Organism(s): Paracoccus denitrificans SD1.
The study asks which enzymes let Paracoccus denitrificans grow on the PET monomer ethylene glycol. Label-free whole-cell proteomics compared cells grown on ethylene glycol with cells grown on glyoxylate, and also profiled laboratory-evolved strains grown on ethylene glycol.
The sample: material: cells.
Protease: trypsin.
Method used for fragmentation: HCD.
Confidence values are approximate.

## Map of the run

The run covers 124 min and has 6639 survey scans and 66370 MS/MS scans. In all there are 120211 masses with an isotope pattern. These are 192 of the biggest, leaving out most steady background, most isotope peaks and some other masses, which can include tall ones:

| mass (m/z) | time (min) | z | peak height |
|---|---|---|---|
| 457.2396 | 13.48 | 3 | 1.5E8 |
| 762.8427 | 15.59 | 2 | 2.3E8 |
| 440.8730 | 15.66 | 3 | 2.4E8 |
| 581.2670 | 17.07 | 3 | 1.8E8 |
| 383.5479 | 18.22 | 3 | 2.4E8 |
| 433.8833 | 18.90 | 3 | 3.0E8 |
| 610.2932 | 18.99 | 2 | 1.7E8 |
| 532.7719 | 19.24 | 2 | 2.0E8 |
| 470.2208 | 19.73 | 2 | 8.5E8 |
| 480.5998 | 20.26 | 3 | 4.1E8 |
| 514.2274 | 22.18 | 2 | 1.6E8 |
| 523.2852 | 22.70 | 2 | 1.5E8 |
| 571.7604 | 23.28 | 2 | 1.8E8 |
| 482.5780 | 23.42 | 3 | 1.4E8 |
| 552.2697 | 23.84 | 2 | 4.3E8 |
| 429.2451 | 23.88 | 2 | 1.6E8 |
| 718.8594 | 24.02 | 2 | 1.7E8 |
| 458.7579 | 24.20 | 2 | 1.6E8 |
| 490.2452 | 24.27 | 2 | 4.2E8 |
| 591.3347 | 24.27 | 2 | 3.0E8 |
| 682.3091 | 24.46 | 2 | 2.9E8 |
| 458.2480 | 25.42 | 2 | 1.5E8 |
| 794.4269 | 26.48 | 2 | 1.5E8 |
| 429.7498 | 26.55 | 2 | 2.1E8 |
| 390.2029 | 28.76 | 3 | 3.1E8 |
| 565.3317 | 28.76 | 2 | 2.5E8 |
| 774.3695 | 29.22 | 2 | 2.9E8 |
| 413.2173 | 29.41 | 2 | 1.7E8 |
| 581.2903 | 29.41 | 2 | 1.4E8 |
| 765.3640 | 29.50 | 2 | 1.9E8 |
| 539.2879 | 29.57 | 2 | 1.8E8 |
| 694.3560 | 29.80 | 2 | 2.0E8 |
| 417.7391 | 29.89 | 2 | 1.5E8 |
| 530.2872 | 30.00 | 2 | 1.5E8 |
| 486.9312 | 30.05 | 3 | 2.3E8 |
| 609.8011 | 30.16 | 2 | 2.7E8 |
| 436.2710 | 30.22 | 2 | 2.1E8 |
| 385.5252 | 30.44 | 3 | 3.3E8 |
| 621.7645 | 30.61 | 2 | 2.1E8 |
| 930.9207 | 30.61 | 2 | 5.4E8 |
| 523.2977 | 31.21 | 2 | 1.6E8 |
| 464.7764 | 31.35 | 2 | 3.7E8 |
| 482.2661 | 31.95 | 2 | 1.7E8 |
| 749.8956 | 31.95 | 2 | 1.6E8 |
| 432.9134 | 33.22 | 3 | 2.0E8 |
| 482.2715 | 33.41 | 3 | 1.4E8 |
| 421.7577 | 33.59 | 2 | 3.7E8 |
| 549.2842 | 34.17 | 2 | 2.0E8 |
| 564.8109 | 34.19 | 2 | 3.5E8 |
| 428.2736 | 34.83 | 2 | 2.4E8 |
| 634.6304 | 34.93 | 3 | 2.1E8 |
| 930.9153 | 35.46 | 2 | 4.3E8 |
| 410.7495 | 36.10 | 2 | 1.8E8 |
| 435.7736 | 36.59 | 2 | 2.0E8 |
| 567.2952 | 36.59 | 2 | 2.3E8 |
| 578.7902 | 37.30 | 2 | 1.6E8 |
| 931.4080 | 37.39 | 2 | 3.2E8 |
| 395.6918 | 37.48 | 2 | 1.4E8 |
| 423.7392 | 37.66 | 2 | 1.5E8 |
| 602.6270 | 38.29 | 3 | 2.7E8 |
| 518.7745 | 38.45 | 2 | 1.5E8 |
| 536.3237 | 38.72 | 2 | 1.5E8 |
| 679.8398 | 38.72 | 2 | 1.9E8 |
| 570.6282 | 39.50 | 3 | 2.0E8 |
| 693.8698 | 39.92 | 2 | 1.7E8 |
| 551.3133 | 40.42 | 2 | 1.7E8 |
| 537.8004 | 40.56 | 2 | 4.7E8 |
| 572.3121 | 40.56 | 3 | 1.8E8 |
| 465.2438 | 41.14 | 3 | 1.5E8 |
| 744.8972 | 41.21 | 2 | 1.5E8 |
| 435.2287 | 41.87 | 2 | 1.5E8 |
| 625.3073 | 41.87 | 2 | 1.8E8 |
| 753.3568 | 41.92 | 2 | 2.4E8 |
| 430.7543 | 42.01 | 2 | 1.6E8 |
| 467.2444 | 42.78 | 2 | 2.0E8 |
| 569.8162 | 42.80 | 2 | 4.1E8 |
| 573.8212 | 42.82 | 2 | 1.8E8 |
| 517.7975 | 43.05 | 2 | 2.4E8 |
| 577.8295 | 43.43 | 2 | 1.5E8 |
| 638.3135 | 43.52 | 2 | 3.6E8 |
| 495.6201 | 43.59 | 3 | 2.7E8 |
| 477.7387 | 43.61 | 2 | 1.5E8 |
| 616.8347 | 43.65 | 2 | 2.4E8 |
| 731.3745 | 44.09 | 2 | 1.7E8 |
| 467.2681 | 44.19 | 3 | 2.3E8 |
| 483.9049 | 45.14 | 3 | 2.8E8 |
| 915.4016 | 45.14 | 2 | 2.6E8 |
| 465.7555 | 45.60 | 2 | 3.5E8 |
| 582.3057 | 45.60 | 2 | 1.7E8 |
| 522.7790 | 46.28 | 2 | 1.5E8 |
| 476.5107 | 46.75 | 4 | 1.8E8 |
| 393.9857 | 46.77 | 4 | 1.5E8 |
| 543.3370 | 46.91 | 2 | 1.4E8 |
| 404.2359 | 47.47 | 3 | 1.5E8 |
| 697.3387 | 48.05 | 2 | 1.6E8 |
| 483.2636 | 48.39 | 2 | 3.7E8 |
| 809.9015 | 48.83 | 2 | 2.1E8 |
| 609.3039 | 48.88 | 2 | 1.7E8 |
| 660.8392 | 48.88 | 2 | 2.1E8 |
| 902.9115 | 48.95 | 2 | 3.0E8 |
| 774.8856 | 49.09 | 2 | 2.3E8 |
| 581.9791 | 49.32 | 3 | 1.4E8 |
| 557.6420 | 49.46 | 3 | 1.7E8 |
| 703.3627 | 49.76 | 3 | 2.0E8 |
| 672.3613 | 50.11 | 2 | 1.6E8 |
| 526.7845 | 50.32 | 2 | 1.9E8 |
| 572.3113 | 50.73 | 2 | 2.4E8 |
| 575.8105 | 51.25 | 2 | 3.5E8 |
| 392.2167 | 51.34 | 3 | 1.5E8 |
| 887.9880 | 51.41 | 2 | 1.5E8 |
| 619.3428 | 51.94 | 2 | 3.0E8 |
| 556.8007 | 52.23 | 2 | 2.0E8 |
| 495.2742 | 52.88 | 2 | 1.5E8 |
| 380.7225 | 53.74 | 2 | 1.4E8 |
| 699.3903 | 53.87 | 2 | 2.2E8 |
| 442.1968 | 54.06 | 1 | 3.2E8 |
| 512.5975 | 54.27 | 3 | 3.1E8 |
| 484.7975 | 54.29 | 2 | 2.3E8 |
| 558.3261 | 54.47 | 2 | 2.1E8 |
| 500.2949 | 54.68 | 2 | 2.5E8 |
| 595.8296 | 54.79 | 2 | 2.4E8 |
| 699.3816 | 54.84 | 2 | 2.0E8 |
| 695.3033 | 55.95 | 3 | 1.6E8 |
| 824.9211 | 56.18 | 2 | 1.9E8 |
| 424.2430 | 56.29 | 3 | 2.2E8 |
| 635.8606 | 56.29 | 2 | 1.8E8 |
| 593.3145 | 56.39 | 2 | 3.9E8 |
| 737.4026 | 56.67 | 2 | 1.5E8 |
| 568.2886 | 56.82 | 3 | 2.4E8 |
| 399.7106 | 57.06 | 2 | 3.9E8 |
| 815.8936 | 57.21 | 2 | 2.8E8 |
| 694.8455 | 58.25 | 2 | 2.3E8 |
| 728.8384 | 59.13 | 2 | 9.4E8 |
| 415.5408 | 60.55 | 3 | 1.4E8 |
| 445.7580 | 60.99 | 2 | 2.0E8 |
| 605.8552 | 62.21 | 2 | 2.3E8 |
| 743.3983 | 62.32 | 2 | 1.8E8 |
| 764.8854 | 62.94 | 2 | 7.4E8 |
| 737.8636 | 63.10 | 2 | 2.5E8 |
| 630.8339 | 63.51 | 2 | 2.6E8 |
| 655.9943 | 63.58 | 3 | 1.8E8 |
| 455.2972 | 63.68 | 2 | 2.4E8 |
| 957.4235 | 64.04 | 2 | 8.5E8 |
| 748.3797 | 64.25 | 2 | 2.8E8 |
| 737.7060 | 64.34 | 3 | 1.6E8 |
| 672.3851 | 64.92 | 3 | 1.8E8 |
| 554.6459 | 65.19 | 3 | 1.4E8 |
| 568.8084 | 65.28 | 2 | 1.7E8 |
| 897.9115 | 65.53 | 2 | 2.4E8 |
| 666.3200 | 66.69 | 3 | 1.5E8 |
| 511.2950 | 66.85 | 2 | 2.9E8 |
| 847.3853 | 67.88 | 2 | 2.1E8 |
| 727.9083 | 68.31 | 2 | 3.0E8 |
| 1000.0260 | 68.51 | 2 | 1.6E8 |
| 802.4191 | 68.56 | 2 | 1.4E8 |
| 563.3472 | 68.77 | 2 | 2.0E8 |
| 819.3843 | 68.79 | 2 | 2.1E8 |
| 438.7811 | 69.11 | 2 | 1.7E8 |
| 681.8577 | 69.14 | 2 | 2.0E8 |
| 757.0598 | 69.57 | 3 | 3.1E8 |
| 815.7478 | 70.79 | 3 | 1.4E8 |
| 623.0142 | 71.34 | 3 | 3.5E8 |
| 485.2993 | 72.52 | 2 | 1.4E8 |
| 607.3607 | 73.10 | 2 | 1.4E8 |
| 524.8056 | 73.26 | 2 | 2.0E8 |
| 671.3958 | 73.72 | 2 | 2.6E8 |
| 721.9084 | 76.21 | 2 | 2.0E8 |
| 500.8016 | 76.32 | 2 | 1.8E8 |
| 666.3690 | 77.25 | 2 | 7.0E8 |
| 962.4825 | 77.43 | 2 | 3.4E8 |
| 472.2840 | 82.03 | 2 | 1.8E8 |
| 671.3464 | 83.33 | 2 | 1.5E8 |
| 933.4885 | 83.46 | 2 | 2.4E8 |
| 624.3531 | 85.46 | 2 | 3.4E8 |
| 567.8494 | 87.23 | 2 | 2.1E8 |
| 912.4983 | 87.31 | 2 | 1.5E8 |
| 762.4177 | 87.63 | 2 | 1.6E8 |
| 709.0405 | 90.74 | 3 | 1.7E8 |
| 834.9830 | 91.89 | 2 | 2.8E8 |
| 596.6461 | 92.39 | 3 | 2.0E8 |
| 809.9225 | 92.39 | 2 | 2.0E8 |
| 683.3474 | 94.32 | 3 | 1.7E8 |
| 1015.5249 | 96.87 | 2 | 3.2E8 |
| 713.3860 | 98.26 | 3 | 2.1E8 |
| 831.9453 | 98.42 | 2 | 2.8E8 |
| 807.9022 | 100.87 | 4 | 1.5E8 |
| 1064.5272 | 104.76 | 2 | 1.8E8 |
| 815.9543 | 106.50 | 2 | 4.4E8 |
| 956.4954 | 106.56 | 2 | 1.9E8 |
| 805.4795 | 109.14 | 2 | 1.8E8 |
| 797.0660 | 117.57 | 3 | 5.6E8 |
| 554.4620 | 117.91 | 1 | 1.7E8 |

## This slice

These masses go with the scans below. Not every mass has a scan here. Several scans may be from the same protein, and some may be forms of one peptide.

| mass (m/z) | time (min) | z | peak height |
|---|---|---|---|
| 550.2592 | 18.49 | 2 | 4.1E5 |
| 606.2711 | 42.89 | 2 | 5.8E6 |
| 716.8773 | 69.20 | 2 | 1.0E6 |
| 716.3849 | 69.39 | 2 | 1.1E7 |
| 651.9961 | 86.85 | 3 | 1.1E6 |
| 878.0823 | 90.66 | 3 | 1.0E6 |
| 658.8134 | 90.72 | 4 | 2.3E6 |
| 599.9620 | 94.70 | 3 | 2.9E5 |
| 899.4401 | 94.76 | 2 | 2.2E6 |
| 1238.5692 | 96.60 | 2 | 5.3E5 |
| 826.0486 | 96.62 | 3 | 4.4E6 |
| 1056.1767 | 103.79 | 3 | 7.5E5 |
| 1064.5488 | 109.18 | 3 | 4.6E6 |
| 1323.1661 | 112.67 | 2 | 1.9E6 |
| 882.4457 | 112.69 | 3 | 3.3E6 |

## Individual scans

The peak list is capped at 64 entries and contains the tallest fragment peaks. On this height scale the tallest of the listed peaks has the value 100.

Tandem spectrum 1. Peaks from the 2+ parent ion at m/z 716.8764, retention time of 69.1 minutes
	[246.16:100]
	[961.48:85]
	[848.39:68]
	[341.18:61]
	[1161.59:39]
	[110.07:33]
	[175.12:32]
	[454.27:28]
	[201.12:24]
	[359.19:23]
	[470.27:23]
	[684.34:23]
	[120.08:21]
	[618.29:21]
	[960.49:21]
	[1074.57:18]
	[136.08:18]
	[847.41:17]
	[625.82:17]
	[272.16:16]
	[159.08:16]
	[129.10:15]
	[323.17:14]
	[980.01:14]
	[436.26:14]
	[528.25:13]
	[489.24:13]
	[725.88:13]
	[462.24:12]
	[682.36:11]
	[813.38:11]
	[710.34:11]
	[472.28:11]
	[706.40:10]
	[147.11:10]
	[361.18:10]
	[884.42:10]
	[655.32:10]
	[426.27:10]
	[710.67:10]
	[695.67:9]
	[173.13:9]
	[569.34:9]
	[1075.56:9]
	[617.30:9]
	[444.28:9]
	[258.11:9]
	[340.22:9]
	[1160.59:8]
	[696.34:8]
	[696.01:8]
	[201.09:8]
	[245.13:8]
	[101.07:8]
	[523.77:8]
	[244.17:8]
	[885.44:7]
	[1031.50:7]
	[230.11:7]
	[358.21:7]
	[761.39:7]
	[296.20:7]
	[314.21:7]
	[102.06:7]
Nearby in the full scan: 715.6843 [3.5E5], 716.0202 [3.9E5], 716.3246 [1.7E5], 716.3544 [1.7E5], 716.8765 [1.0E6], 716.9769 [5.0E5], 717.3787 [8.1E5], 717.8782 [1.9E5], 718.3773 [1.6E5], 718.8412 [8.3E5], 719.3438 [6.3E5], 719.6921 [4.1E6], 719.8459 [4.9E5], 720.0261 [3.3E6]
Fragment assignments: 175.12 y1; 246.16 y2; 361.18 y3; 489.24 y4; 618.29 y5; 848.39 y7; 961.48 y8; 1161.59 y10; 159.08 b2; 272.16 b3; 359.19 b4; 472.28 b5; 341.18 b4-H2O; 454.27 b5-H2O; 244.17 a3; 444.28 a5; 173.13 int(IS-CO); 201.12 int(IS); 230.11 int(EQ-CO); 245.13 int(LM); 258.11 int(EQ); 296.20 int(ISI-H2O); 314.21 int(ISI); 358.21 int(ILM); 101.07 immonium Q; 102.06 immonium E
Putative IDs:
1) TGISILMVEQN[Deamidated]AR - confident, 99%

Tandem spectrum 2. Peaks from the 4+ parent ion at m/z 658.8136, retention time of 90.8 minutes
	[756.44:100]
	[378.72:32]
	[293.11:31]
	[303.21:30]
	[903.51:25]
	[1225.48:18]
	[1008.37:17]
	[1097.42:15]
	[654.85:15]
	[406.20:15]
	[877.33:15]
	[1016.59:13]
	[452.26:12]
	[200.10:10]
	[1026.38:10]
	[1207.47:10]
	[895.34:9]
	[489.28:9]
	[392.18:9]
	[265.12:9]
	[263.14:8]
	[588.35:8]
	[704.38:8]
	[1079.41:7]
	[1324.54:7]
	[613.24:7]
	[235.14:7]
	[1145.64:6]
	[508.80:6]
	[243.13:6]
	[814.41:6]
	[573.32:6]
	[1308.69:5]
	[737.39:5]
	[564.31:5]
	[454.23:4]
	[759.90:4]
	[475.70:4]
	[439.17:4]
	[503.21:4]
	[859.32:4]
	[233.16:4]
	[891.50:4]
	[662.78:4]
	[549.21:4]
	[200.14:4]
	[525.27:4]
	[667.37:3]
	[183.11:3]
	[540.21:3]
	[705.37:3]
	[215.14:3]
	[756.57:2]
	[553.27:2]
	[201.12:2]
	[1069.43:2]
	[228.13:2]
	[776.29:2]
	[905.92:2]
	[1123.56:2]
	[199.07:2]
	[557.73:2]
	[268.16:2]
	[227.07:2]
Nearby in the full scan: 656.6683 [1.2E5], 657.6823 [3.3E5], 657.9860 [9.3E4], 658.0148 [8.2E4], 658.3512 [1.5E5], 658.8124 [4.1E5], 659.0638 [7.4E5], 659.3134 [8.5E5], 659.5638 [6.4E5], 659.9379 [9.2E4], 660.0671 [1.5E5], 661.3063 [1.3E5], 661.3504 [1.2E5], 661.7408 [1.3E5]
Fragment assignments: 303.21 y2; 489.28 y4; 588.35 y5; 756.44 y7; 378.72 y7++; 903.51 y8; 452.26 y8++; 1016.59 y9; 508.80 y9++; 1145.64 y10; 573.32 y10++; 1308.69 y11; 654.85 y11++; 704.38 y12++; 895.34 b7; 1026.38 b8; 1097.42 b9; 549.21 b9++; 1225.48 b10; 613.24 b10++; 1324.54 b11; 662.78 b11++; 564.31 y10-H2O++; 759.90 y13-NH3++; 227.07 b2-H2O; 776.29 b6-H2O; 877.33 b7-H2O; 439.17 b7-H2O++; 1008.37 b8-H2O; 1079.41 b9-H2O; 540.21 b9-H2O++; 1207.47 b10-H2O; 1069.43 a9; 200.10 int(AQ); 200.14 int(QV-CO); 215.14 int(EL-CO); 228.13 int(QV); 235.14 int(VY-CO); 243.13 int(EL); 263.14 int(VY); 265.12 int(YE-CO); 268.16 int(PAV); 293.11 int(YE); 392.18 int(VYE); 406.20 int(YEL); 454.23 int(PAVAD); 553.27 int(YELF)
Putative IDs:
1) EDDYRDTMAQVYELFPAVADKR - confident, 99%

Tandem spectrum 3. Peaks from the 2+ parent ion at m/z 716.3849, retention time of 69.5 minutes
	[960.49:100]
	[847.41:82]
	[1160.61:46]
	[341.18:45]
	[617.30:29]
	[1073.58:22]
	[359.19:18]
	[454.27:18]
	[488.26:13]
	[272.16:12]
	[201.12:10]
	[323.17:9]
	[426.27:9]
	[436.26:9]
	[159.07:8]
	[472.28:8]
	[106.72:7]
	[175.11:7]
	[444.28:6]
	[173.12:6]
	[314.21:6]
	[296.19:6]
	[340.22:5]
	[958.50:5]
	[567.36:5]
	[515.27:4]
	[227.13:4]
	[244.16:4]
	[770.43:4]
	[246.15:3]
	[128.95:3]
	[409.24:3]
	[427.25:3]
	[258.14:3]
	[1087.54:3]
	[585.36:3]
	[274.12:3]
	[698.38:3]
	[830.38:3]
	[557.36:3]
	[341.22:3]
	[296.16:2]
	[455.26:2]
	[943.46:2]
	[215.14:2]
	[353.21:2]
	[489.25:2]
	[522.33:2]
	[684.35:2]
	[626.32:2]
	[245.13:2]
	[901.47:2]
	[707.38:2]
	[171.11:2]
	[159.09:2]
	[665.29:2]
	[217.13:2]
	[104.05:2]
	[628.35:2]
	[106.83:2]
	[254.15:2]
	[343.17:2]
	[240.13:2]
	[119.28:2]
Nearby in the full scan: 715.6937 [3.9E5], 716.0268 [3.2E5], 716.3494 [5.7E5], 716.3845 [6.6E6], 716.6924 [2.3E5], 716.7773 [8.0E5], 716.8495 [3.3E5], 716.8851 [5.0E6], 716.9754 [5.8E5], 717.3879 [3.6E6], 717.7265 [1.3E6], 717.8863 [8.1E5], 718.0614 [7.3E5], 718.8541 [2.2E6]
Against scan 1, this peptide measures about 0.98 Da lighter. The peaks in common include scan 1's b3, b4 and b5. Moved by the same mass: scan 1's y4 to 488.26, y5 to 617.30, y7 to 847.41, y8 to 960.49, y10 to 1160.61.
Fragment assignments: 488.26 y4; 617.30 y5; 847.41 y7; 960.49 y8; 1073.58 y9; 1160.61 y10; 272.16 b3; 359.19 b4; 472.28 b5; 585.36 b6; 830.38 y7-NH3; 943.46 y8-NH3; 341.18 b4-H2O; 454.27 b5-H2O; 444.28 a5; 707.38 prec-H2O++; 258.14 int(GIS); 314.21 int(ISI); 104.05 immonium M
Putative IDs:
1) TGISILMVEQNAR - confident, 99%

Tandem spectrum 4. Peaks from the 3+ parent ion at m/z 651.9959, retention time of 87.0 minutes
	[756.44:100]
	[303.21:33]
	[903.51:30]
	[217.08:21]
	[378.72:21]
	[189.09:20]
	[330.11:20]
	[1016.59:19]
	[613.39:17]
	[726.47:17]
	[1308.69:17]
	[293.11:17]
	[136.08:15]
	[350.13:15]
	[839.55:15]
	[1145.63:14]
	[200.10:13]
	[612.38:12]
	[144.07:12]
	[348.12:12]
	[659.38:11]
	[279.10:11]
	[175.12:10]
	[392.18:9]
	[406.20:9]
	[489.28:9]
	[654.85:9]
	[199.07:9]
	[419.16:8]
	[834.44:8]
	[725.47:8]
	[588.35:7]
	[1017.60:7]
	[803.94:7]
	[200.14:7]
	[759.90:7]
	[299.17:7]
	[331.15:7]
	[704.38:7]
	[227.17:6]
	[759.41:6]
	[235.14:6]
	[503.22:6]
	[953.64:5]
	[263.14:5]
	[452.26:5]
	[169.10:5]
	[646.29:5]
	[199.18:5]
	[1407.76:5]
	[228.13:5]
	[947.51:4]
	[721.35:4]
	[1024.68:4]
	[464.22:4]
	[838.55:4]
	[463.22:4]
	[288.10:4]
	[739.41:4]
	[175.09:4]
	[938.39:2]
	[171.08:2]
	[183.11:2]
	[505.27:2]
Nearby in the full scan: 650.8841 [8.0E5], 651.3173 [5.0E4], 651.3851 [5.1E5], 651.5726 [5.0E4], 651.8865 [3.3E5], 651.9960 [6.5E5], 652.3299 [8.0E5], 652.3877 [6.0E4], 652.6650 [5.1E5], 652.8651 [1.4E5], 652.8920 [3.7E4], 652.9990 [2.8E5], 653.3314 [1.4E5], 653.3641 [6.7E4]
Compared with scan 2, the neutral mass is about 678.26 Da lighter. Recurring here: scan 2's y7++, y8, y8++, y9, y10, y11, y11++ and y12++. Moved by the same mass: that scan's b7 to 217.08 (b2 here), b8 to 348.12 (b3 here), b9 to 419.16 (b4 here), b11 to 646.29 (b6 here).
Fragment assignments: 175.12 y1; 303.21 y2; 489.28 y4; 588.35 y5; 659.38 y6; 756.44 y7; 378.72 y7++; 903.51 y8; 452.26 y8++; 1016.59 y9; 1145.63 y10; 1308.69 y11; 654.85 y11++; 1407.76 y12; 704.38 y12++; 803.94 y14++; 217.08 b2; 348.12 b3; 419.16 b4; 646.29 b6; 938.39 b8; 739.41 y7-NH3; 759.41 y13-H2O++; 759.90 y13-NH3++; 199.07 b2-H2O; 330.11 b3-H2O; 189.09 a2; 169.10 int(PA); 200.10 int(AQ); 200.14 int(QV-CO); 228.13 int(QV); 235.14 int(VY-CO); 263.14 int(VY); 293.11 int(YE); 299.17 int(AQV); 331.15 int(MAQ); 392.18 int(VYE); 406.20 int(YEL); 505.27 int(VYEL); 136.08 immonium Y
Putative IDs:
1) DTMAQVYELFPAVADKR - confident, 99%
Probable co-eluting peptide: YDALILPIAGVR (2+, m/z 650.88): 279.10 b2; 350.13 b3; 463.22 b4; 612.38 y6; 838.55 y8

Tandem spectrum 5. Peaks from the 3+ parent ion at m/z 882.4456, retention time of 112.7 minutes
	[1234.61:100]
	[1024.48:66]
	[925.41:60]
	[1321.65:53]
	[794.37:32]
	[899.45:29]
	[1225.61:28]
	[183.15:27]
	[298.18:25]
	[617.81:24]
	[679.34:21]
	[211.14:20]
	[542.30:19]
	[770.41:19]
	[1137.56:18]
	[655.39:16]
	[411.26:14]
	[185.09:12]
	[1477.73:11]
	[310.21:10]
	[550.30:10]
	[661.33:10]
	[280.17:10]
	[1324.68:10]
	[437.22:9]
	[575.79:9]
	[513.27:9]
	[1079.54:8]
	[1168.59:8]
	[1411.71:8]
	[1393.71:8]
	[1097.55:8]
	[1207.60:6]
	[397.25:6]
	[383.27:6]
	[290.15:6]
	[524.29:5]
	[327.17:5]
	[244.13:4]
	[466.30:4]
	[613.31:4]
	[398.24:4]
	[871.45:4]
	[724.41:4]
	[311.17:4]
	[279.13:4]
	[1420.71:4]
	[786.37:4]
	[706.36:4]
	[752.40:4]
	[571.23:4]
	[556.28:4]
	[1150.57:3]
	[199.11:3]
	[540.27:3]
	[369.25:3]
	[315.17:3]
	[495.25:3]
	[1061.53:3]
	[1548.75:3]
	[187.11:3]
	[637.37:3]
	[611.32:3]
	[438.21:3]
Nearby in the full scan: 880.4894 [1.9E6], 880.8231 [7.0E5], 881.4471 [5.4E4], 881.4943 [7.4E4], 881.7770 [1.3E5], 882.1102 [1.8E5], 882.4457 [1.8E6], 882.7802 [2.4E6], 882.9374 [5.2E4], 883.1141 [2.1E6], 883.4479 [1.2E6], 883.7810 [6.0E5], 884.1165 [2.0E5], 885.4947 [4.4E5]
Fragment assignments: 290.15 y2; 437.22 y3; 550.30 y4; 679.34 y5; 794.37 y6; 925.41 y7; 1024.48 y8; 1137.56 y9; 1234.61 y10; 617.81 y10++; 1321.65 y11; 661.33 y11++; 1420.71 y12; 1477.73 y13; 185.09 b2; 298.18 b3; 411.26 b4; 542.30 b5; 655.39 b6; 770.41 b7; 899.45 b8; 1097.55 b10; 1168.59 b11; 1225.61 b12; 1324.68 b13; 1411.71 b14; 280.17 b3-H2O; 524.29 b5-H2O; 637.37 b6-H2O; 752.40 b7-H2O; 1079.54 b10-H2O; 1150.57 b11-H2O; 1207.60 b12-H2O; 1393.71 b14-H2O; 383.27 a4; 871.45 a8; 183.15 int(PI-CO); 187.11 int(VS); 199.11 int(PT); 211.14 int(PI); 244.13 int(GVS); 310.21 int(PIV); 315.17 int(AGVS); 327.17 int(PTAG); 397.25 int(VSPI); 513.27 int(PTAGVS); 556.28 int(PIVMD)
Putative IDs:
1) PSLLMLDEPTAGVSPIVMDELFDR - confident, 99%

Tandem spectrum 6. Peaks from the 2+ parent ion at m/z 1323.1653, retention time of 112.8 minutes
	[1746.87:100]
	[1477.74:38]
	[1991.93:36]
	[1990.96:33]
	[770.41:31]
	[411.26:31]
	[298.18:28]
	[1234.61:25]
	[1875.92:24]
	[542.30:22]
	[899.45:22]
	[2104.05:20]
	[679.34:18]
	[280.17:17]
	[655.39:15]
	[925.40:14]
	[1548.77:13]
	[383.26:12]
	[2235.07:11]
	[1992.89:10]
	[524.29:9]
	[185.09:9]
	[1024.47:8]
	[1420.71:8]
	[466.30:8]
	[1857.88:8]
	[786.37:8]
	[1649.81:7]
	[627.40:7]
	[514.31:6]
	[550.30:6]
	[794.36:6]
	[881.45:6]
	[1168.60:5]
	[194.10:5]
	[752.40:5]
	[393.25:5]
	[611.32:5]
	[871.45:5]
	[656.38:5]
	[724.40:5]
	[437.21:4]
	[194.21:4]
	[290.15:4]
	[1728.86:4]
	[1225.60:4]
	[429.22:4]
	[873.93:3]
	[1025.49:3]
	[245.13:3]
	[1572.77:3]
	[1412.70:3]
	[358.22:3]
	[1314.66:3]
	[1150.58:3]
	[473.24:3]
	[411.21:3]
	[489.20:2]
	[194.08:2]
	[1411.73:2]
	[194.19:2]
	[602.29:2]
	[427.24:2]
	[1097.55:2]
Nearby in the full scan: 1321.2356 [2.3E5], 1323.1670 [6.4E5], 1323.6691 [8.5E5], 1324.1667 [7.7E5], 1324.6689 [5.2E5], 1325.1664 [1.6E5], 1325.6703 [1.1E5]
The same neutral mass as scan 5, in a different charge state and at about the same time. Recurring here: that scan's y4, y5, y6, y7, y8, y10, y12 and y13.
Fragment assignments: 290.15 y2; 437.21 y3; 550.30 y4; 679.34 y5; 794.36 y6; 925.40 y7; 1024.47 y8; 1234.61 y10; 1420.71 y12; 1477.74 y13; 1548.77 y14; 1649.81 y15; 1746.87 y16; 873.93 y16++; 1875.92 y17; 1990.96 y18; 2104.05 y19; 2235.07 y20; 185.09 b2; 298.18 b3; 411.26 b4; 542.30 b5; 655.39 b6; 770.41 b7; 899.45 b8; 1097.55 b10; 1168.60 b11; 1225.60 b12; 1411.73 b14; 1728.86 y16-H2O; 1857.88 y17-H2O; 280.17 b3-H2O; 393.25 b4-H2O; 524.29 b5-H2O; 752.40 b7-H2O; 881.45 b8-H2O; 1150.58 b11-H2O; 383.26 a4; 514.31 a5; 1314.66 prec-NH3++; 245.13 int(LM); 358.22 int(LLM); 473.24 int(LMLD); 489.20 int(MLDE)
Putative IDs:
1) PSLLMLDEPTAGVSPIVMDELFDR - confident, 99%

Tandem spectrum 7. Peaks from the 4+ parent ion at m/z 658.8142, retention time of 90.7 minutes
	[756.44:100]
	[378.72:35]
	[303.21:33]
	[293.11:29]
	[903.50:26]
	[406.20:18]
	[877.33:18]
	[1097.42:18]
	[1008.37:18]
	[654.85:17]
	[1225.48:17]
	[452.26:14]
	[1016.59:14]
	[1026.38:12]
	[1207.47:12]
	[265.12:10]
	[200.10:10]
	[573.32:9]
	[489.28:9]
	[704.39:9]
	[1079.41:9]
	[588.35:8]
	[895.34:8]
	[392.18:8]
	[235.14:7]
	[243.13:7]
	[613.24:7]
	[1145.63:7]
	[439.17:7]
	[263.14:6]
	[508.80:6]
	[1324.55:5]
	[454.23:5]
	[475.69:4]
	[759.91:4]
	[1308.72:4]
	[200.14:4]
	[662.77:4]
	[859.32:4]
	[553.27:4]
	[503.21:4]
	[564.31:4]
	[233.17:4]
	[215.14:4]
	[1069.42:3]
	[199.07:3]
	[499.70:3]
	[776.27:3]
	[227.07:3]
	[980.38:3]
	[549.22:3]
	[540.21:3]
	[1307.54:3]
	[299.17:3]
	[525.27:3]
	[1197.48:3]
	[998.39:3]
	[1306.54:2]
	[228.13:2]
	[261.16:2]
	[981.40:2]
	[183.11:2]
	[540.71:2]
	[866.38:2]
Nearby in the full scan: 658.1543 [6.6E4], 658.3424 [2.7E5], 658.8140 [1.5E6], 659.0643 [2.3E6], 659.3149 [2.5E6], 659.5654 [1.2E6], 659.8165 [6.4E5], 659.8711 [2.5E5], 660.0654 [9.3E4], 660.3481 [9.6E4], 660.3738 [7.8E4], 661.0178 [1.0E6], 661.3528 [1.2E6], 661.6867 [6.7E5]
Same precursor as scan 2 and at about the same time. Shared peaks include scan 2's y8, y8++, y9, y9++, y10, y10++, y11++ and y12++.
Fragment assignments: 303.21 y2; 489.28 y4; 588.35 y5; 756.44 y7; 378.72 y7++; 903.50 y8; 452.26 y8++; 1016.59 y9; 508.80 y9++; 1145.63 y10; 573.32 y10++; 654.85 y11++; 704.39 y12++; 895.34 b7; 1026.38 b8; 1097.42 b9; 549.22 b9++; 1225.48 b10; 613.24 b10++; 1324.55 b11; 662.77 b11++; 564.31 y10-H2O++; 759.91 y13-NH3++; 227.07 b2-H2O; 877.33 b7-H2O; 439.17 b7-H2O++; 1008.37 b8-H2O; 1079.41 b9-H2O; 540.21 b9-H2O++; 1207.47 b10-H2O; 1306.54 b11-H2O; 998.39 a8; 1069.42 a9; 1197.48 a10; 200.10 int(AQ); 200.14 int(QV-CO); 215.14 int(EL-CO); 228.13 int(QV); 233.17 int(LF-CO); 235.14 int(VY-CO); 243.13 int(EL); 261.16 int(LF); 263.14 int(VY); 265.12 int(YE-CO); 293.11 int(YE); 299.17 int(AQV); 392.18 int(VYE); 406.20 int(YEL); 454.23 int(PAVAD); 553.27 int(YELF); 1307.54 b11-H2O 13C
Putative IDs:
1) EDDYRDTMAQVYELFPAVADKR - confident, 99%

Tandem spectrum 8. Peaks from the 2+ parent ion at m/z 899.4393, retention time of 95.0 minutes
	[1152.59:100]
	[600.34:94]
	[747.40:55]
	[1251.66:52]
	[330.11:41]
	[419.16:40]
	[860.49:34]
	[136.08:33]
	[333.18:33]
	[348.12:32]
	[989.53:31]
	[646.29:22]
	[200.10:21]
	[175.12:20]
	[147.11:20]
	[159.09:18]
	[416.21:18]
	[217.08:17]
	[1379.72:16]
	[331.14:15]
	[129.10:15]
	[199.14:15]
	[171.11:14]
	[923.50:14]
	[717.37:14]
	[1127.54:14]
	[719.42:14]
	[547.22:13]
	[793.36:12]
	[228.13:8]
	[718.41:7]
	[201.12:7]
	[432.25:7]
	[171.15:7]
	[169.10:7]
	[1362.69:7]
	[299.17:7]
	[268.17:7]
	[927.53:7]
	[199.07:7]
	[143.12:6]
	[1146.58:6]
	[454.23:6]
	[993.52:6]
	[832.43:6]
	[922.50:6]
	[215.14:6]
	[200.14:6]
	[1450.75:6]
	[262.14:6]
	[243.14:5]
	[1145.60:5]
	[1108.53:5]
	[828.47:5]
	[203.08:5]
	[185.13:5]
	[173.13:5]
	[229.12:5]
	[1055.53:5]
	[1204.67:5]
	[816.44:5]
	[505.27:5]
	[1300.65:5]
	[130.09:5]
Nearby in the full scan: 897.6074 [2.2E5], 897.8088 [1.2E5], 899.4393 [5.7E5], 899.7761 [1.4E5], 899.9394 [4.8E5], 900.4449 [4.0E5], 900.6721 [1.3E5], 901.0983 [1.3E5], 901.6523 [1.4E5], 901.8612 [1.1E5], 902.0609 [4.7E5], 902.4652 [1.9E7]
Against scan 4, the neutral mass is about 156.10 Da lighter. Shared peaks include that scan's b2, b3, b4 and b6. Shifted by that mass: that scan's y2 to 147.11 (y1 here), y4 to 333.18 (y3 here), y5 to 432.25 (y4 here), y7 to 600.34 (y6 here), y8 to 747.40 (y7 here).
Fragment assignments: 147.11 y1; 262.14 y2; 333.18 y3; 432.25 y4; 600.34 y6; 747.40 y7; 860.49 y8; 989.53 y9; 1152.59 y10; 1251.66 y11; 1379.72 y12; 1450.75 y13; 217.08 b2; 348.12 b3; 419.16 b4; 547.22 b5; 646.29 b6; 129.10 y1-H2O; 130.09 y1-NH3; 1362.69 y12-NH3; 717.37 y13-NH3++; 199.07 b2-H2O; 330.11 b3-H2O; 143.12 int(AV-CO); 169.10 int(PA); 171.11 int(AV); 200.10 int(AQ); 200.14 int(QV-CO); 203.08 int(MA); 215.14 int(EL-CO); 228.13 int(QV); 243.14 int(EL); 268.17 int(PAV); 299.17 int(AQV); 331.14 int(MAQ); 454.23 int(PAVAD); 505.27 int(VYEL); 136.08 immonium Y
Putative IDs:
1) DTMAQVYELFPAVADK - confident, 99%

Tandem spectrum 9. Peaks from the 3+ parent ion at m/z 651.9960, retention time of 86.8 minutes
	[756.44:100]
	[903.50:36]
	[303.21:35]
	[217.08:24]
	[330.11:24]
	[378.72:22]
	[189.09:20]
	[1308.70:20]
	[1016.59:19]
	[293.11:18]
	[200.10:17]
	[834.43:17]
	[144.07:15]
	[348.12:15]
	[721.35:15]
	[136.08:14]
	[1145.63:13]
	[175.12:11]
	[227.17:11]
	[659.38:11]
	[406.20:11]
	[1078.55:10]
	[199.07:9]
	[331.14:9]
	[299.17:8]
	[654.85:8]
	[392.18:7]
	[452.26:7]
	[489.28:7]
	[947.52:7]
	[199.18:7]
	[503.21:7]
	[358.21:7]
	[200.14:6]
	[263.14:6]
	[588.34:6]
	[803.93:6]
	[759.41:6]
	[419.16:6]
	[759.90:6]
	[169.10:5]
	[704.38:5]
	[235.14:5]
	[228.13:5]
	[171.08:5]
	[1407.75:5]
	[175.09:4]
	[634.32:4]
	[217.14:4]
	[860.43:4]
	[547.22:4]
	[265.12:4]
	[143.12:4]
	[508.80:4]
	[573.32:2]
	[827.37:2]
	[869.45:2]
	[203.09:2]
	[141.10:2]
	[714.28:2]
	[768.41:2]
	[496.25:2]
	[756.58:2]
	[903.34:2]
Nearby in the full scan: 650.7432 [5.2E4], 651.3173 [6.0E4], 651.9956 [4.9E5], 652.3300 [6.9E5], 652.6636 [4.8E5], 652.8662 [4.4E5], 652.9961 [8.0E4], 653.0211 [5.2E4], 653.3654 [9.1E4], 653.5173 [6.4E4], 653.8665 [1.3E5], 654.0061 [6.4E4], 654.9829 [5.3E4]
Same precursor as scan 4 and at about the same time. Shared peaks include that scan's y8++, y9, y10, y11, y11++, y12, y12++ and y14++.
Fragment assignments: 175.12 y1; 303.21 y2; 489.28 y4; 588.34 y5; 659.38 y6; 756.44 y7; 378.72 y7++; 903.50 y8; 452.26 y8++; 1016.59 y9; 508.80 y9++; 1145.63 y10; 573.32 y10++; 1308.70 y11; 654.85 y11++; 1407.75 y12; 704.38 y12++; 768.41 y13++; 803.93 y14++; 869.45 y15++; 217.08 b2; 348.12 b3; 419.16 b4; 547.22 b5; 759.41 y13-H2O++; 759.90 y13-NH3++; 199.07 b2-H2O; 330.11 b3-H2O; 189.09 a2; 141.10 int(PA-CO); 169.10 int(PA); 175.09 int(MA-CO); 200.10 int(AQ); 200.14 int(QV-CO); 203.09 int(MA); 228.13 int(QV); 235.14 int(VY-CO); 263.14 int(VY); 265.12 int(YE-CO); 293.11 int(YE); 299.17 int(AQV); 331.14 int(MAQ); 392.18 int(VYE); 406.20 int(YEL); 136.08 immonium Y
Putative IDs:
1) DTMAQVYELFPAVADKR - confident, 99%
Probable co-eluting peptide: LLMILSLSDGSR (2+, m/z 652.87): 227.17 b2; 358.21 b3; 634.32 y6; 721.35 y7; 834.43 y8; 947.52 y9; 1078.55 y10

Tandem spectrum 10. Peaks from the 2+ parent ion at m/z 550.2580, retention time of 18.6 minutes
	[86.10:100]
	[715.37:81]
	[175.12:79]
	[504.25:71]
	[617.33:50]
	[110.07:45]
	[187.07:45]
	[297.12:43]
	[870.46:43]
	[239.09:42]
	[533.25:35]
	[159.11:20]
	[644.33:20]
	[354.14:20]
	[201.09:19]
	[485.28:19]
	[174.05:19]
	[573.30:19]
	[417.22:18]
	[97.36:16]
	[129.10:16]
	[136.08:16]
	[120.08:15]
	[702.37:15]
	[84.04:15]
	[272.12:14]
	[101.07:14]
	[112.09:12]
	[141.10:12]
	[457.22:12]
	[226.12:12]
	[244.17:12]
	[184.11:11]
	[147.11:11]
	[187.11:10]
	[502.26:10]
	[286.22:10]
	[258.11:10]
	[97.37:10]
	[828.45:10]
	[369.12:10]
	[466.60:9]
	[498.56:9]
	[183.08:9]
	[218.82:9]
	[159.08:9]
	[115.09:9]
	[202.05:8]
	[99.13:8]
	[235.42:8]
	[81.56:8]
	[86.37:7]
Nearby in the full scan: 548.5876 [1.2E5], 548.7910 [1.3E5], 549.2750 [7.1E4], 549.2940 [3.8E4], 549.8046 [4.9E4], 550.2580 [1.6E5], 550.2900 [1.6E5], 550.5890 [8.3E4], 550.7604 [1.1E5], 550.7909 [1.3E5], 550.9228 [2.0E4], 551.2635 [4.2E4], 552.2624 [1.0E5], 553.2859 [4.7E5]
Fragment assignments: 175.12 y1; 417.22 y4; 504.25 y5; 617.33 y6; 297.12 b3; 354.14 b4; 84.04 a1; 258.11 int(AGE); 86.10 immonium L/I; 101.07 immonium Q; 112.09 immonium R-NH3
Putative IDs:
1) [Gln->pyro-Glu]-QNAGELSGGQR - likely, 75%
Probable co-eluting peptide: EAALAAASGGGPK (2+, m/z 550.29): 147.11 y1; 201.09 b2; 244.17 y2; 272.12 b3; 502.26 y6; 573.30 y7; 644.33 y8; 715.37 y9

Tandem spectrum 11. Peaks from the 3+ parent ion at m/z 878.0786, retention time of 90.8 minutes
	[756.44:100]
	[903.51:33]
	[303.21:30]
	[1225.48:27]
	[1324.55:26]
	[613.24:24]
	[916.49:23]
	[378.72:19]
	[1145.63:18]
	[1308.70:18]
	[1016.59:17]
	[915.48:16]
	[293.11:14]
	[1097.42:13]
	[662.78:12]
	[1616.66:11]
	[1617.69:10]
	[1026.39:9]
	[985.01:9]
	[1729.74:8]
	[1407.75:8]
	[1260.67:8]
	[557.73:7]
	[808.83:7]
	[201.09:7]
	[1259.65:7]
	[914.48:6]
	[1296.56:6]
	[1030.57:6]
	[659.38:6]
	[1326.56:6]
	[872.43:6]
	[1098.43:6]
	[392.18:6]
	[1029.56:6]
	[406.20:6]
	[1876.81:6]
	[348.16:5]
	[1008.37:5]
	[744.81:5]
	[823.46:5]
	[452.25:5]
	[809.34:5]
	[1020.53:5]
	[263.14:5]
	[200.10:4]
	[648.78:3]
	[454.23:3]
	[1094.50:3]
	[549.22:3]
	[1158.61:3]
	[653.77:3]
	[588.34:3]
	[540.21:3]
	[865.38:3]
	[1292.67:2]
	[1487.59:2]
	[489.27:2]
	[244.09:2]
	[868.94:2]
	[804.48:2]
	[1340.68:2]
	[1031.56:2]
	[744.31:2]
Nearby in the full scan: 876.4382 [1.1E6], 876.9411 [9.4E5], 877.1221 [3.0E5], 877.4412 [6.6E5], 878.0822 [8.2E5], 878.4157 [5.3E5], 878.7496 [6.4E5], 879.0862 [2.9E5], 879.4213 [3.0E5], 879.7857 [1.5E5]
The same neutral mass as scan 2, in a different charge state and at about the same time. The peaks in common include scan 2's y5, y7, y7++, y8, y8++, y9, y10 and y11.
Fragment assignments: 303.21 y2; 489.27 y4; 588.34 y5; 659.38 y6; 756.44 y7; 378.72 y7++; 903.51 y8; 452.25 y8++; 1016.59 y9; 1145.63 y10; 1308.70 y11; 1407.75 y12; 1026.39 b8; 1097.42 b9; 549.22 b9++; 1225.48 b10; 613.24 b10++; 1324.55 b11; 662.78 b11++; 1487.59 b12; 744.31 b12++; 1616.66 b13; 808.83 b13++; 1729.74 b14; 865.38 b14++; 1876.81 b15; 1008.37 b8-H2O; 540.21 b9-H2O++; 653.77 b11-H2O++; 1296.56 a11; 200.10 int(AQ); 263.14 int(VY); 293.11 int(YE); 392.18 int(VYE); 406.20 int(YEL); 454.23 int(PAVAD)
Putative IDs:
1) EDDYRDTMAQVYELFPAVADKR - confident, 99%

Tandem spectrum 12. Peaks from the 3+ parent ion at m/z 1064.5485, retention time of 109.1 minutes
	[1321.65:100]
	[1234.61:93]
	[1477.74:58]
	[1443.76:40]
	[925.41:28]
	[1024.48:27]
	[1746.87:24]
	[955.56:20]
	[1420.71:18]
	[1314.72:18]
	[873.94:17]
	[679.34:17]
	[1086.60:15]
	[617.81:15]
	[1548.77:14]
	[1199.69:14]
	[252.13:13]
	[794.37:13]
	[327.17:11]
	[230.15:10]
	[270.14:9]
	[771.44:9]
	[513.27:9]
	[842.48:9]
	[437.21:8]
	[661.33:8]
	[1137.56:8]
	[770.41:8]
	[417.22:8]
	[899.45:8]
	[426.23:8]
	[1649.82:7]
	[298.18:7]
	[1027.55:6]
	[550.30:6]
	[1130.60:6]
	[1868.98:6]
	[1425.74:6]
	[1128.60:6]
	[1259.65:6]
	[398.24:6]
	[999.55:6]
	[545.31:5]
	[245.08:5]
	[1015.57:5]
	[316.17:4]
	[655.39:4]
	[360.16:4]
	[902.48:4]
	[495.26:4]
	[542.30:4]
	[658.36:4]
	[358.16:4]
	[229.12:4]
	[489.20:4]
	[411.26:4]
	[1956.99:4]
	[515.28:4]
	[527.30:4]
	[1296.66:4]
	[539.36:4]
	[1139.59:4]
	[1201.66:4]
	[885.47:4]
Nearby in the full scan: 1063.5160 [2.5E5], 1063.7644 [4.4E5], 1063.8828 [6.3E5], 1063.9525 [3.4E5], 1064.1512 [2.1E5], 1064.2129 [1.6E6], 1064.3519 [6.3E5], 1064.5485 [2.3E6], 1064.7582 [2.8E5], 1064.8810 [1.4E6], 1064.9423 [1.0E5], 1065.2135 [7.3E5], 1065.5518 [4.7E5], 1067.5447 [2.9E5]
Fragment assignments: 437.21 y3; 550.30 y4; 679.34 y5; 794.37 y6; 925.41 y7; 1024.48 y8; 1137.56 y9; 1234.61 y10; 617.81 y10++; 1321.65 y11; 661.33 y11++; 1420.71 y12; 1477.74 y13; 1548.77 y14; 1649.82 y15; 1746.87 y16; 873.94 y16++; 316.17 b3; 417.22 b4; 545.31 b5; 842.48 b8; 955.56 b9; 1086.60 b10; 1199.69 b11; 1314.72 b12; 1443.76 b13; 885.47 b17++; 1868.98 b18; 527.30 b5-H2O; 1425.74 b13-H2O; 229.12 int(LD); 230.15 int(TK); 245.08 int(DE); 252.13 int(PTA-H2O); 270.14 int(PTA); 298.18 int(PSL); 327.17 int(PTAG); 358.16 int(LDE); 360.16 int(MLD); 411.26 int(PSLL); 426.23 int(PTAGV); 489.20 int(MLDE); 513.27 int(PTAGVS)
Putative IDs:
1) ALMTKPSLLMLDEPTAGVSPIVMDELFDR as its M+2 isotope - confident, 99%

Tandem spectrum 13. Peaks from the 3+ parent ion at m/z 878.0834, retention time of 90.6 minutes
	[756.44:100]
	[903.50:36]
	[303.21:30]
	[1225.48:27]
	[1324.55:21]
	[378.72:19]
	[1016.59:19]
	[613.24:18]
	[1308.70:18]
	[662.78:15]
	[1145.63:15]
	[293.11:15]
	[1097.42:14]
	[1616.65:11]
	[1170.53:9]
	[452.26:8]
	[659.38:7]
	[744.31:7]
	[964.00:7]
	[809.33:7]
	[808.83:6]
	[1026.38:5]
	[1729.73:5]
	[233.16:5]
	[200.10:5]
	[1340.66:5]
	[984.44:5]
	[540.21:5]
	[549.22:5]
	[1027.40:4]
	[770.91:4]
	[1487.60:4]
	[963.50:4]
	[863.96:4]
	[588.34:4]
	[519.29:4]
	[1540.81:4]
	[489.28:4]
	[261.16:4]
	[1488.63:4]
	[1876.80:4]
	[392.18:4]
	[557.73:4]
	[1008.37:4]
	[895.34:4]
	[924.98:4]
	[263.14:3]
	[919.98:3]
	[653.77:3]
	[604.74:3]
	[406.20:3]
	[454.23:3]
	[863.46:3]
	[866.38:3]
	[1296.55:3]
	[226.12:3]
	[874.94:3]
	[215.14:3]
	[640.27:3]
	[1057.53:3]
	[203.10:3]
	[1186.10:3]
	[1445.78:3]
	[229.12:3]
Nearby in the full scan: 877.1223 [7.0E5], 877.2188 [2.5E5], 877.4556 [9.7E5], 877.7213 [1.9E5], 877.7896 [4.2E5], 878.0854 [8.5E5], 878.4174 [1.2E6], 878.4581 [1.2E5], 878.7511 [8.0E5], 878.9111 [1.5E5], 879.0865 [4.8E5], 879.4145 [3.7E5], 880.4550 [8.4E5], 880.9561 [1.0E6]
The same neutral mass as scan 7, at another charge and at about the same time. The peaks in common include that scan's y4, y5, y7, y7++, y8, y8++, y9 and y10.
Fragment assignments: 303.21 y2; 489.28 y4; 588.34 y5; 659.38 y6; 756.44 y7; 378.72 y7++; 903.50 y8; 452.26 y8++; 1016.59 y9; 1145.63 y10; 1308.70 y11; 919.98 y16++; 895.34 b7; 1026.38 b8; 1097.42 b9; 549.22 b9++; 1225.48 b10; 613.24 b10++; 1324.55 b11; 662.78 b11++; 1487.60 b12; 744.31 b12++; 1616.65 b13; 808.83 b13++; 1729.73 b14; 1876.80 b15; 1008.37 b8-H2O; 540.21 b9-H2O++; 653.77 b11-H2O++; 1296.55 a11; 200.10 int(AQ); 233.16 int(LF-CO); 261.16 int(LF); 263.14 int(VY); 293.11 int(YE); 392.18 int(VYE); 406.20 int(YEL); 454.23 int(PAVAD); 809.33 b13++ 13C
Putative IDs:
1) EDDYRDTMAQVYELFPAVADKR - confident, 99%

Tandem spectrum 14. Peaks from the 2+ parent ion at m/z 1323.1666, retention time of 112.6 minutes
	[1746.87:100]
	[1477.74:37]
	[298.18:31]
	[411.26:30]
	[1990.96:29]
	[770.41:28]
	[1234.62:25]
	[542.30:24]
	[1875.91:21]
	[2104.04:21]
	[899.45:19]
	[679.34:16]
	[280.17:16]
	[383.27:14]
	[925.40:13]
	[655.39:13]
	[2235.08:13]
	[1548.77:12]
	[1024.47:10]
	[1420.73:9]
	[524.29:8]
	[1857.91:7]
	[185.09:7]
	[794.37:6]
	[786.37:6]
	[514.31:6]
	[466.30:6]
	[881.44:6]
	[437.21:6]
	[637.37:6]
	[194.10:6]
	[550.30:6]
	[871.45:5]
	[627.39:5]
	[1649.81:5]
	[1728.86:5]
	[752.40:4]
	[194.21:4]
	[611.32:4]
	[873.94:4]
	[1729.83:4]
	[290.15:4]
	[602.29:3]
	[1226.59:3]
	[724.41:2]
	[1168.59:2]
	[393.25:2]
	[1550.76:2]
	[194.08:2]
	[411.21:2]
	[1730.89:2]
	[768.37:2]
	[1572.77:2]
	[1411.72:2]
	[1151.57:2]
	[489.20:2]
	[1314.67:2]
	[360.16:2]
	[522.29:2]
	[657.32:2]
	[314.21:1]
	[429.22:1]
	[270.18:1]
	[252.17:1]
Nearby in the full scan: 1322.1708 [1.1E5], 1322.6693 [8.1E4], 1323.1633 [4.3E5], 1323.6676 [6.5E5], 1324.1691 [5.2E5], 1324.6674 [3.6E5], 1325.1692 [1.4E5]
The same precursor as scan 6 and at about the same time. The peaks in common include that scan's y14, y15, y16, y16++, y17, y18, y19 and y20.
Fragment assignments: 290.15 y2; 437.21 y3; 550.30 y4; 679.34 y5; 794.37 y6; 925.40 y7; 1024.47 y8; 1234.62 y10; 1420.73 y12; 1477.74 y13; 1548.77 y14; 1649.81 y15; 1746.87 y16; 873.94 y16++; 1875.91 y17; 1990.96 y18; 2104.04 y19; 2235.08 y20; 185.09 b2; 298.18 b3; 411.26 b4; 542.30 b5; 655.39 b6; 770.41 b7; 899.45 b8; 1168.59 b11; 1411.72 b14; 1728.86 y16-H2O; 1729.83 y16-NH3; 1857.91 y17-H2O; 280.17 b3-H2O; 393.25 b4-H2O; 524.29 b5-H2O; 637.37 b6-H2O; 752.40 b7-H2O; 881.44 b8-H2O; 270.18 a3; 383.27 a4; 514.31 a5; 627.39 a6; 1314.67 prec-NH3++; 314.21 int(SLL); 360.16 int(MLD); 489.20 int(MLDE)
Putative IDs:
1) PSLLMLDEPTAGVSPIVMDELFDR - confident, 99%

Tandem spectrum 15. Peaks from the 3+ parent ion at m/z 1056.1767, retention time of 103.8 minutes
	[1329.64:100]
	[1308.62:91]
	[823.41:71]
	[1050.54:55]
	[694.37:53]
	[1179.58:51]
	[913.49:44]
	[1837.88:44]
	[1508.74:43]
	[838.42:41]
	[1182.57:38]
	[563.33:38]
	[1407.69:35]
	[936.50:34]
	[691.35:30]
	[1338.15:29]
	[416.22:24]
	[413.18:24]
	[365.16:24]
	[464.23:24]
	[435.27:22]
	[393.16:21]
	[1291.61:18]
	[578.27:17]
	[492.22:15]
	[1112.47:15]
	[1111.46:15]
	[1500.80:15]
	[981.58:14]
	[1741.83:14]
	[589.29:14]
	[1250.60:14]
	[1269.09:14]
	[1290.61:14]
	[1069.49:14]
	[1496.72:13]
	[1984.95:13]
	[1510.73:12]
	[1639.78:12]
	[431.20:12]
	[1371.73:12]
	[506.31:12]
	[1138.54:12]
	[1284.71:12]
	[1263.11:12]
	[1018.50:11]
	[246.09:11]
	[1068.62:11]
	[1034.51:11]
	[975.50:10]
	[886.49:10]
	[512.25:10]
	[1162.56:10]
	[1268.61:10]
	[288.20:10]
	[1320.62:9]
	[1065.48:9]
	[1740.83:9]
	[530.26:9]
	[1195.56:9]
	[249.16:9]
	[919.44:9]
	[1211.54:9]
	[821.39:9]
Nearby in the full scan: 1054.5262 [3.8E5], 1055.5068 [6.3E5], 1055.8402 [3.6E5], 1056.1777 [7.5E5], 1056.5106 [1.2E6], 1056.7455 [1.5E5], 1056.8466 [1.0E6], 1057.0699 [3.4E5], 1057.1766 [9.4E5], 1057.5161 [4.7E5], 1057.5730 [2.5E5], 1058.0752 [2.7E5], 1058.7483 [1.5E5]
Fragment assignments: 288.20 y2; 435.27 y3; 506.31 y4; 563.33 y5; 694.37 y6; 823.41 y7; 936.50 y8; 1050.54 y9; 1179.58 y10; 1308.62 y11; 1407.69 y12; 1508.74 y13; 1639.78 y14; 1740.83 y15; 1837.88 y16; 1984.95 y17; 1338.15 y23++; 246.09 b3; 393.16 b4; 492.22 b5; 1069.49 b10; 1182.57 b11; 1329.64 b12; 1162.56 y10-NH3; 1290.61 y11-H2O; 1291.61 y11-NH3; 1510.73 b14-NH3; 1741.83 b16-H2O; 365.16 a4; 464.23 a5; 431.20 int(PTMT); 578.27 int(PQTHN); 691.35 int(PQTHNI)
Putative IDs:
1) GMGFVPQTHNIFPTMTVEENLEMGAFIR - confident, 99%

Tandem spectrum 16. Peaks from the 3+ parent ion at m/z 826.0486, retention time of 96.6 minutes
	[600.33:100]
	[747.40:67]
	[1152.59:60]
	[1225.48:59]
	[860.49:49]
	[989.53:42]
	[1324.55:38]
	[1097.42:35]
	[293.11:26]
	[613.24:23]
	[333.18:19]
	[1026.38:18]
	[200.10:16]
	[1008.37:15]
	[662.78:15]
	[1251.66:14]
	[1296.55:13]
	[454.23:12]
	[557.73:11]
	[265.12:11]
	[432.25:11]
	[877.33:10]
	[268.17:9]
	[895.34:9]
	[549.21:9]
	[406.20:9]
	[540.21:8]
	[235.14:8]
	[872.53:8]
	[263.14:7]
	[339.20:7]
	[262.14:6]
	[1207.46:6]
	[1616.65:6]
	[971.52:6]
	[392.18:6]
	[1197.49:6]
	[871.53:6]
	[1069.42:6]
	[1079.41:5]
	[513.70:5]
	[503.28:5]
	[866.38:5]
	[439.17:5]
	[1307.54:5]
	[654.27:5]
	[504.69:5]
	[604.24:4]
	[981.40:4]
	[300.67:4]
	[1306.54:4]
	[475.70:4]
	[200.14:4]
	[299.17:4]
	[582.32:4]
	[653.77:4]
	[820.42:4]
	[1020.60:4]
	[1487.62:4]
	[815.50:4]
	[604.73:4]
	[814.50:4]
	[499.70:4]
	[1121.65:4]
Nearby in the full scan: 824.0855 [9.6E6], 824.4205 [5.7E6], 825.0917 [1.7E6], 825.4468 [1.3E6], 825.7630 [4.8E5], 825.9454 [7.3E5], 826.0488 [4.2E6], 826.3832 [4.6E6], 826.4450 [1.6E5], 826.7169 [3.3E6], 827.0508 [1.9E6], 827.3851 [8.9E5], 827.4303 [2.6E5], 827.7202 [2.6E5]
Relative to scan 11, the neutral mass is about 156.09 Da lighter. Shared peaks include that scan's b9, b9++, b10, b10++, b11, b11++, b12 and b13. Moved by the same mass, divided by the ion's charge: scan 11's y4 to 333.18 (y3 here), y5 to 432.25 (y4 here), y6 to 503.28 (y5 here), y7 to 600.33 (y6 here), y7++ to 300.67 (y6++ here).
Fragment assignments: 262.14 y2; 333.18 y3; 432.25 y4; 503.28 y5; 600.33 y6; 300.67 y6++; 747.40 y7; 860.49 y8; 989.53 y9; 1152.59 y10; 1251.66 y11; 895.34 b7; 1026.38 b8; 513.70 b8++; 1097.42 b9; 549.21 b9++; 1225.48 b10; 613.24 b10++; 1324.55 b11; 662.78 b11++; 1487.62 b12; 1616.65 b13; 582.32 y6-H2O; 971.52 y9-H2O; 877.33 b7-H2O; 439.17 b7-H2O++; 1008.37 b8-H2O; 504.69 b8-H2O++; 1079.41 b9-H2O; 540.21 b9-H2O++; 1207.46 b10-H2O; 604.24 b10-H2O++; 604.73 b10-NH3++; 1306.54 b11-H2O; 653.77 b11-H2O++; 654.27 b11-NH3++; 1197.49 a10; 1296.55 a11; 200.10 int(AQ); 235.14 int(VY-CO); 263.14 int(VY); 265.12 int(YE-CO); 268.17 int(PAV); 293.11 int(YE); 299.17 int(AQV); 339.20 int(PAVA); 392.18 int(VYE); 406.20 int(YEL); 454.23 int(PAVAD); 1307.54 b11-H2O 13C
Putative IDs:
1) EDDYRDTMAQVYELFPAVADK - confident, 99%

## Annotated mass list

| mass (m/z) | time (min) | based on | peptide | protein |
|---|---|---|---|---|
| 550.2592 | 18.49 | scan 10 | [Gln->pyro-Glu]-QNAGELSGGQR (uncertain) | Amino acid/amide ABC transporter ATP-binding protein 2, HAAT family (A1B902), if the peptide is right |
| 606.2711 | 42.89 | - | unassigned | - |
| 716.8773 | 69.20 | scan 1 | TGISILMVEQN[Deamidated]AR | Amino acid/amide ABC transporter ATP-binding protein 2, HAAT family (A1B902) |
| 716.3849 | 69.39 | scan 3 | TGISILMVEQNAR | Amino acid/amide ABC transporter ATP-binding protein 2, HAAT family (A1B902) |
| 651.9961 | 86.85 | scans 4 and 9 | DTMAQVYELFPAVADKR | Amino acid/amide ABC transporter ATP-binding protein 2, HAAT family (A1B902) |
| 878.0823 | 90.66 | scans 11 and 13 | EDDYRDTMAQVYELFPAVADKR | Amino acid/amide ABC transporter ATP-binding protein 2, HAAT family (A1B902) |
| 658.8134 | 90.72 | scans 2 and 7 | EDDYRDTMAQVYELFPAVADKR | Amino acid/amide ABC transporter ATP-binding protein 2, HAAT family (A1B902) |
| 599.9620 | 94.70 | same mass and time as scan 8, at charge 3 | DTMAQVYELFPAVADK | Amino acid/amide ABC transporter ATP-binding protein 2, HAAT family (A1B902) |
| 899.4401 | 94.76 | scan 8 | DTMAQVYELFPAVADK | Amino acid/amide ABC transporter ATP-binding protein 2, HAAT family (A1B902) |
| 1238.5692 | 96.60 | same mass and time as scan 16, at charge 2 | EDDYRDTMAQVYELFPAVADK | Amino acid/amide ABC transporter ATP-binding protein 2, HAAT family (A1B902) |
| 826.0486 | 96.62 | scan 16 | EDDYRDTMAQVYELFPAVADK | Amino acid/amide ABC transporter ATP-binding protein 2, HAAT family (A1B902) |
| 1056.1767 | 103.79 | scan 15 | GMGFVPQTHNIFPTMTVEENLEMGAFIR | Amino acid/amide ABC transporter ATP-binding protein 2, HAAT family (A1B902) |
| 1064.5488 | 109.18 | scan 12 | ALMTKPSLLMLDEPTAGVSPIVMDELFDR as its M+2 isotope | Amino acid/amide ABC transporter ATP-binding protein 2, HAAT family (A1B902) |
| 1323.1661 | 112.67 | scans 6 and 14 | PSLLMLDEPTAGVSPIVMDELFDR | Amino acid/amide ABC transporter ATP-binding protein 2, HAAT family (A1B902) |
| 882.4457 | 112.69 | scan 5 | PSLLMLDEPTAGVSPIVMDELFDR | Amino acid/amide ABC transporter ATP-binding protein 2, HAAT family (A1B902) |

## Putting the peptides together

- Scans 1, 2, 3, 4, 5, 6, 7, 8, 9, 11, 12, 13, 14, 15 and 16: 8 peptides of Amino acid/amide ABC transporter ATP-binding protein 2, HAAT family (Pden_3930, A1B902). These scans cover residues 81-130, 150-178 and 185-197 of its 236 residues. Scan 10 may belong here too.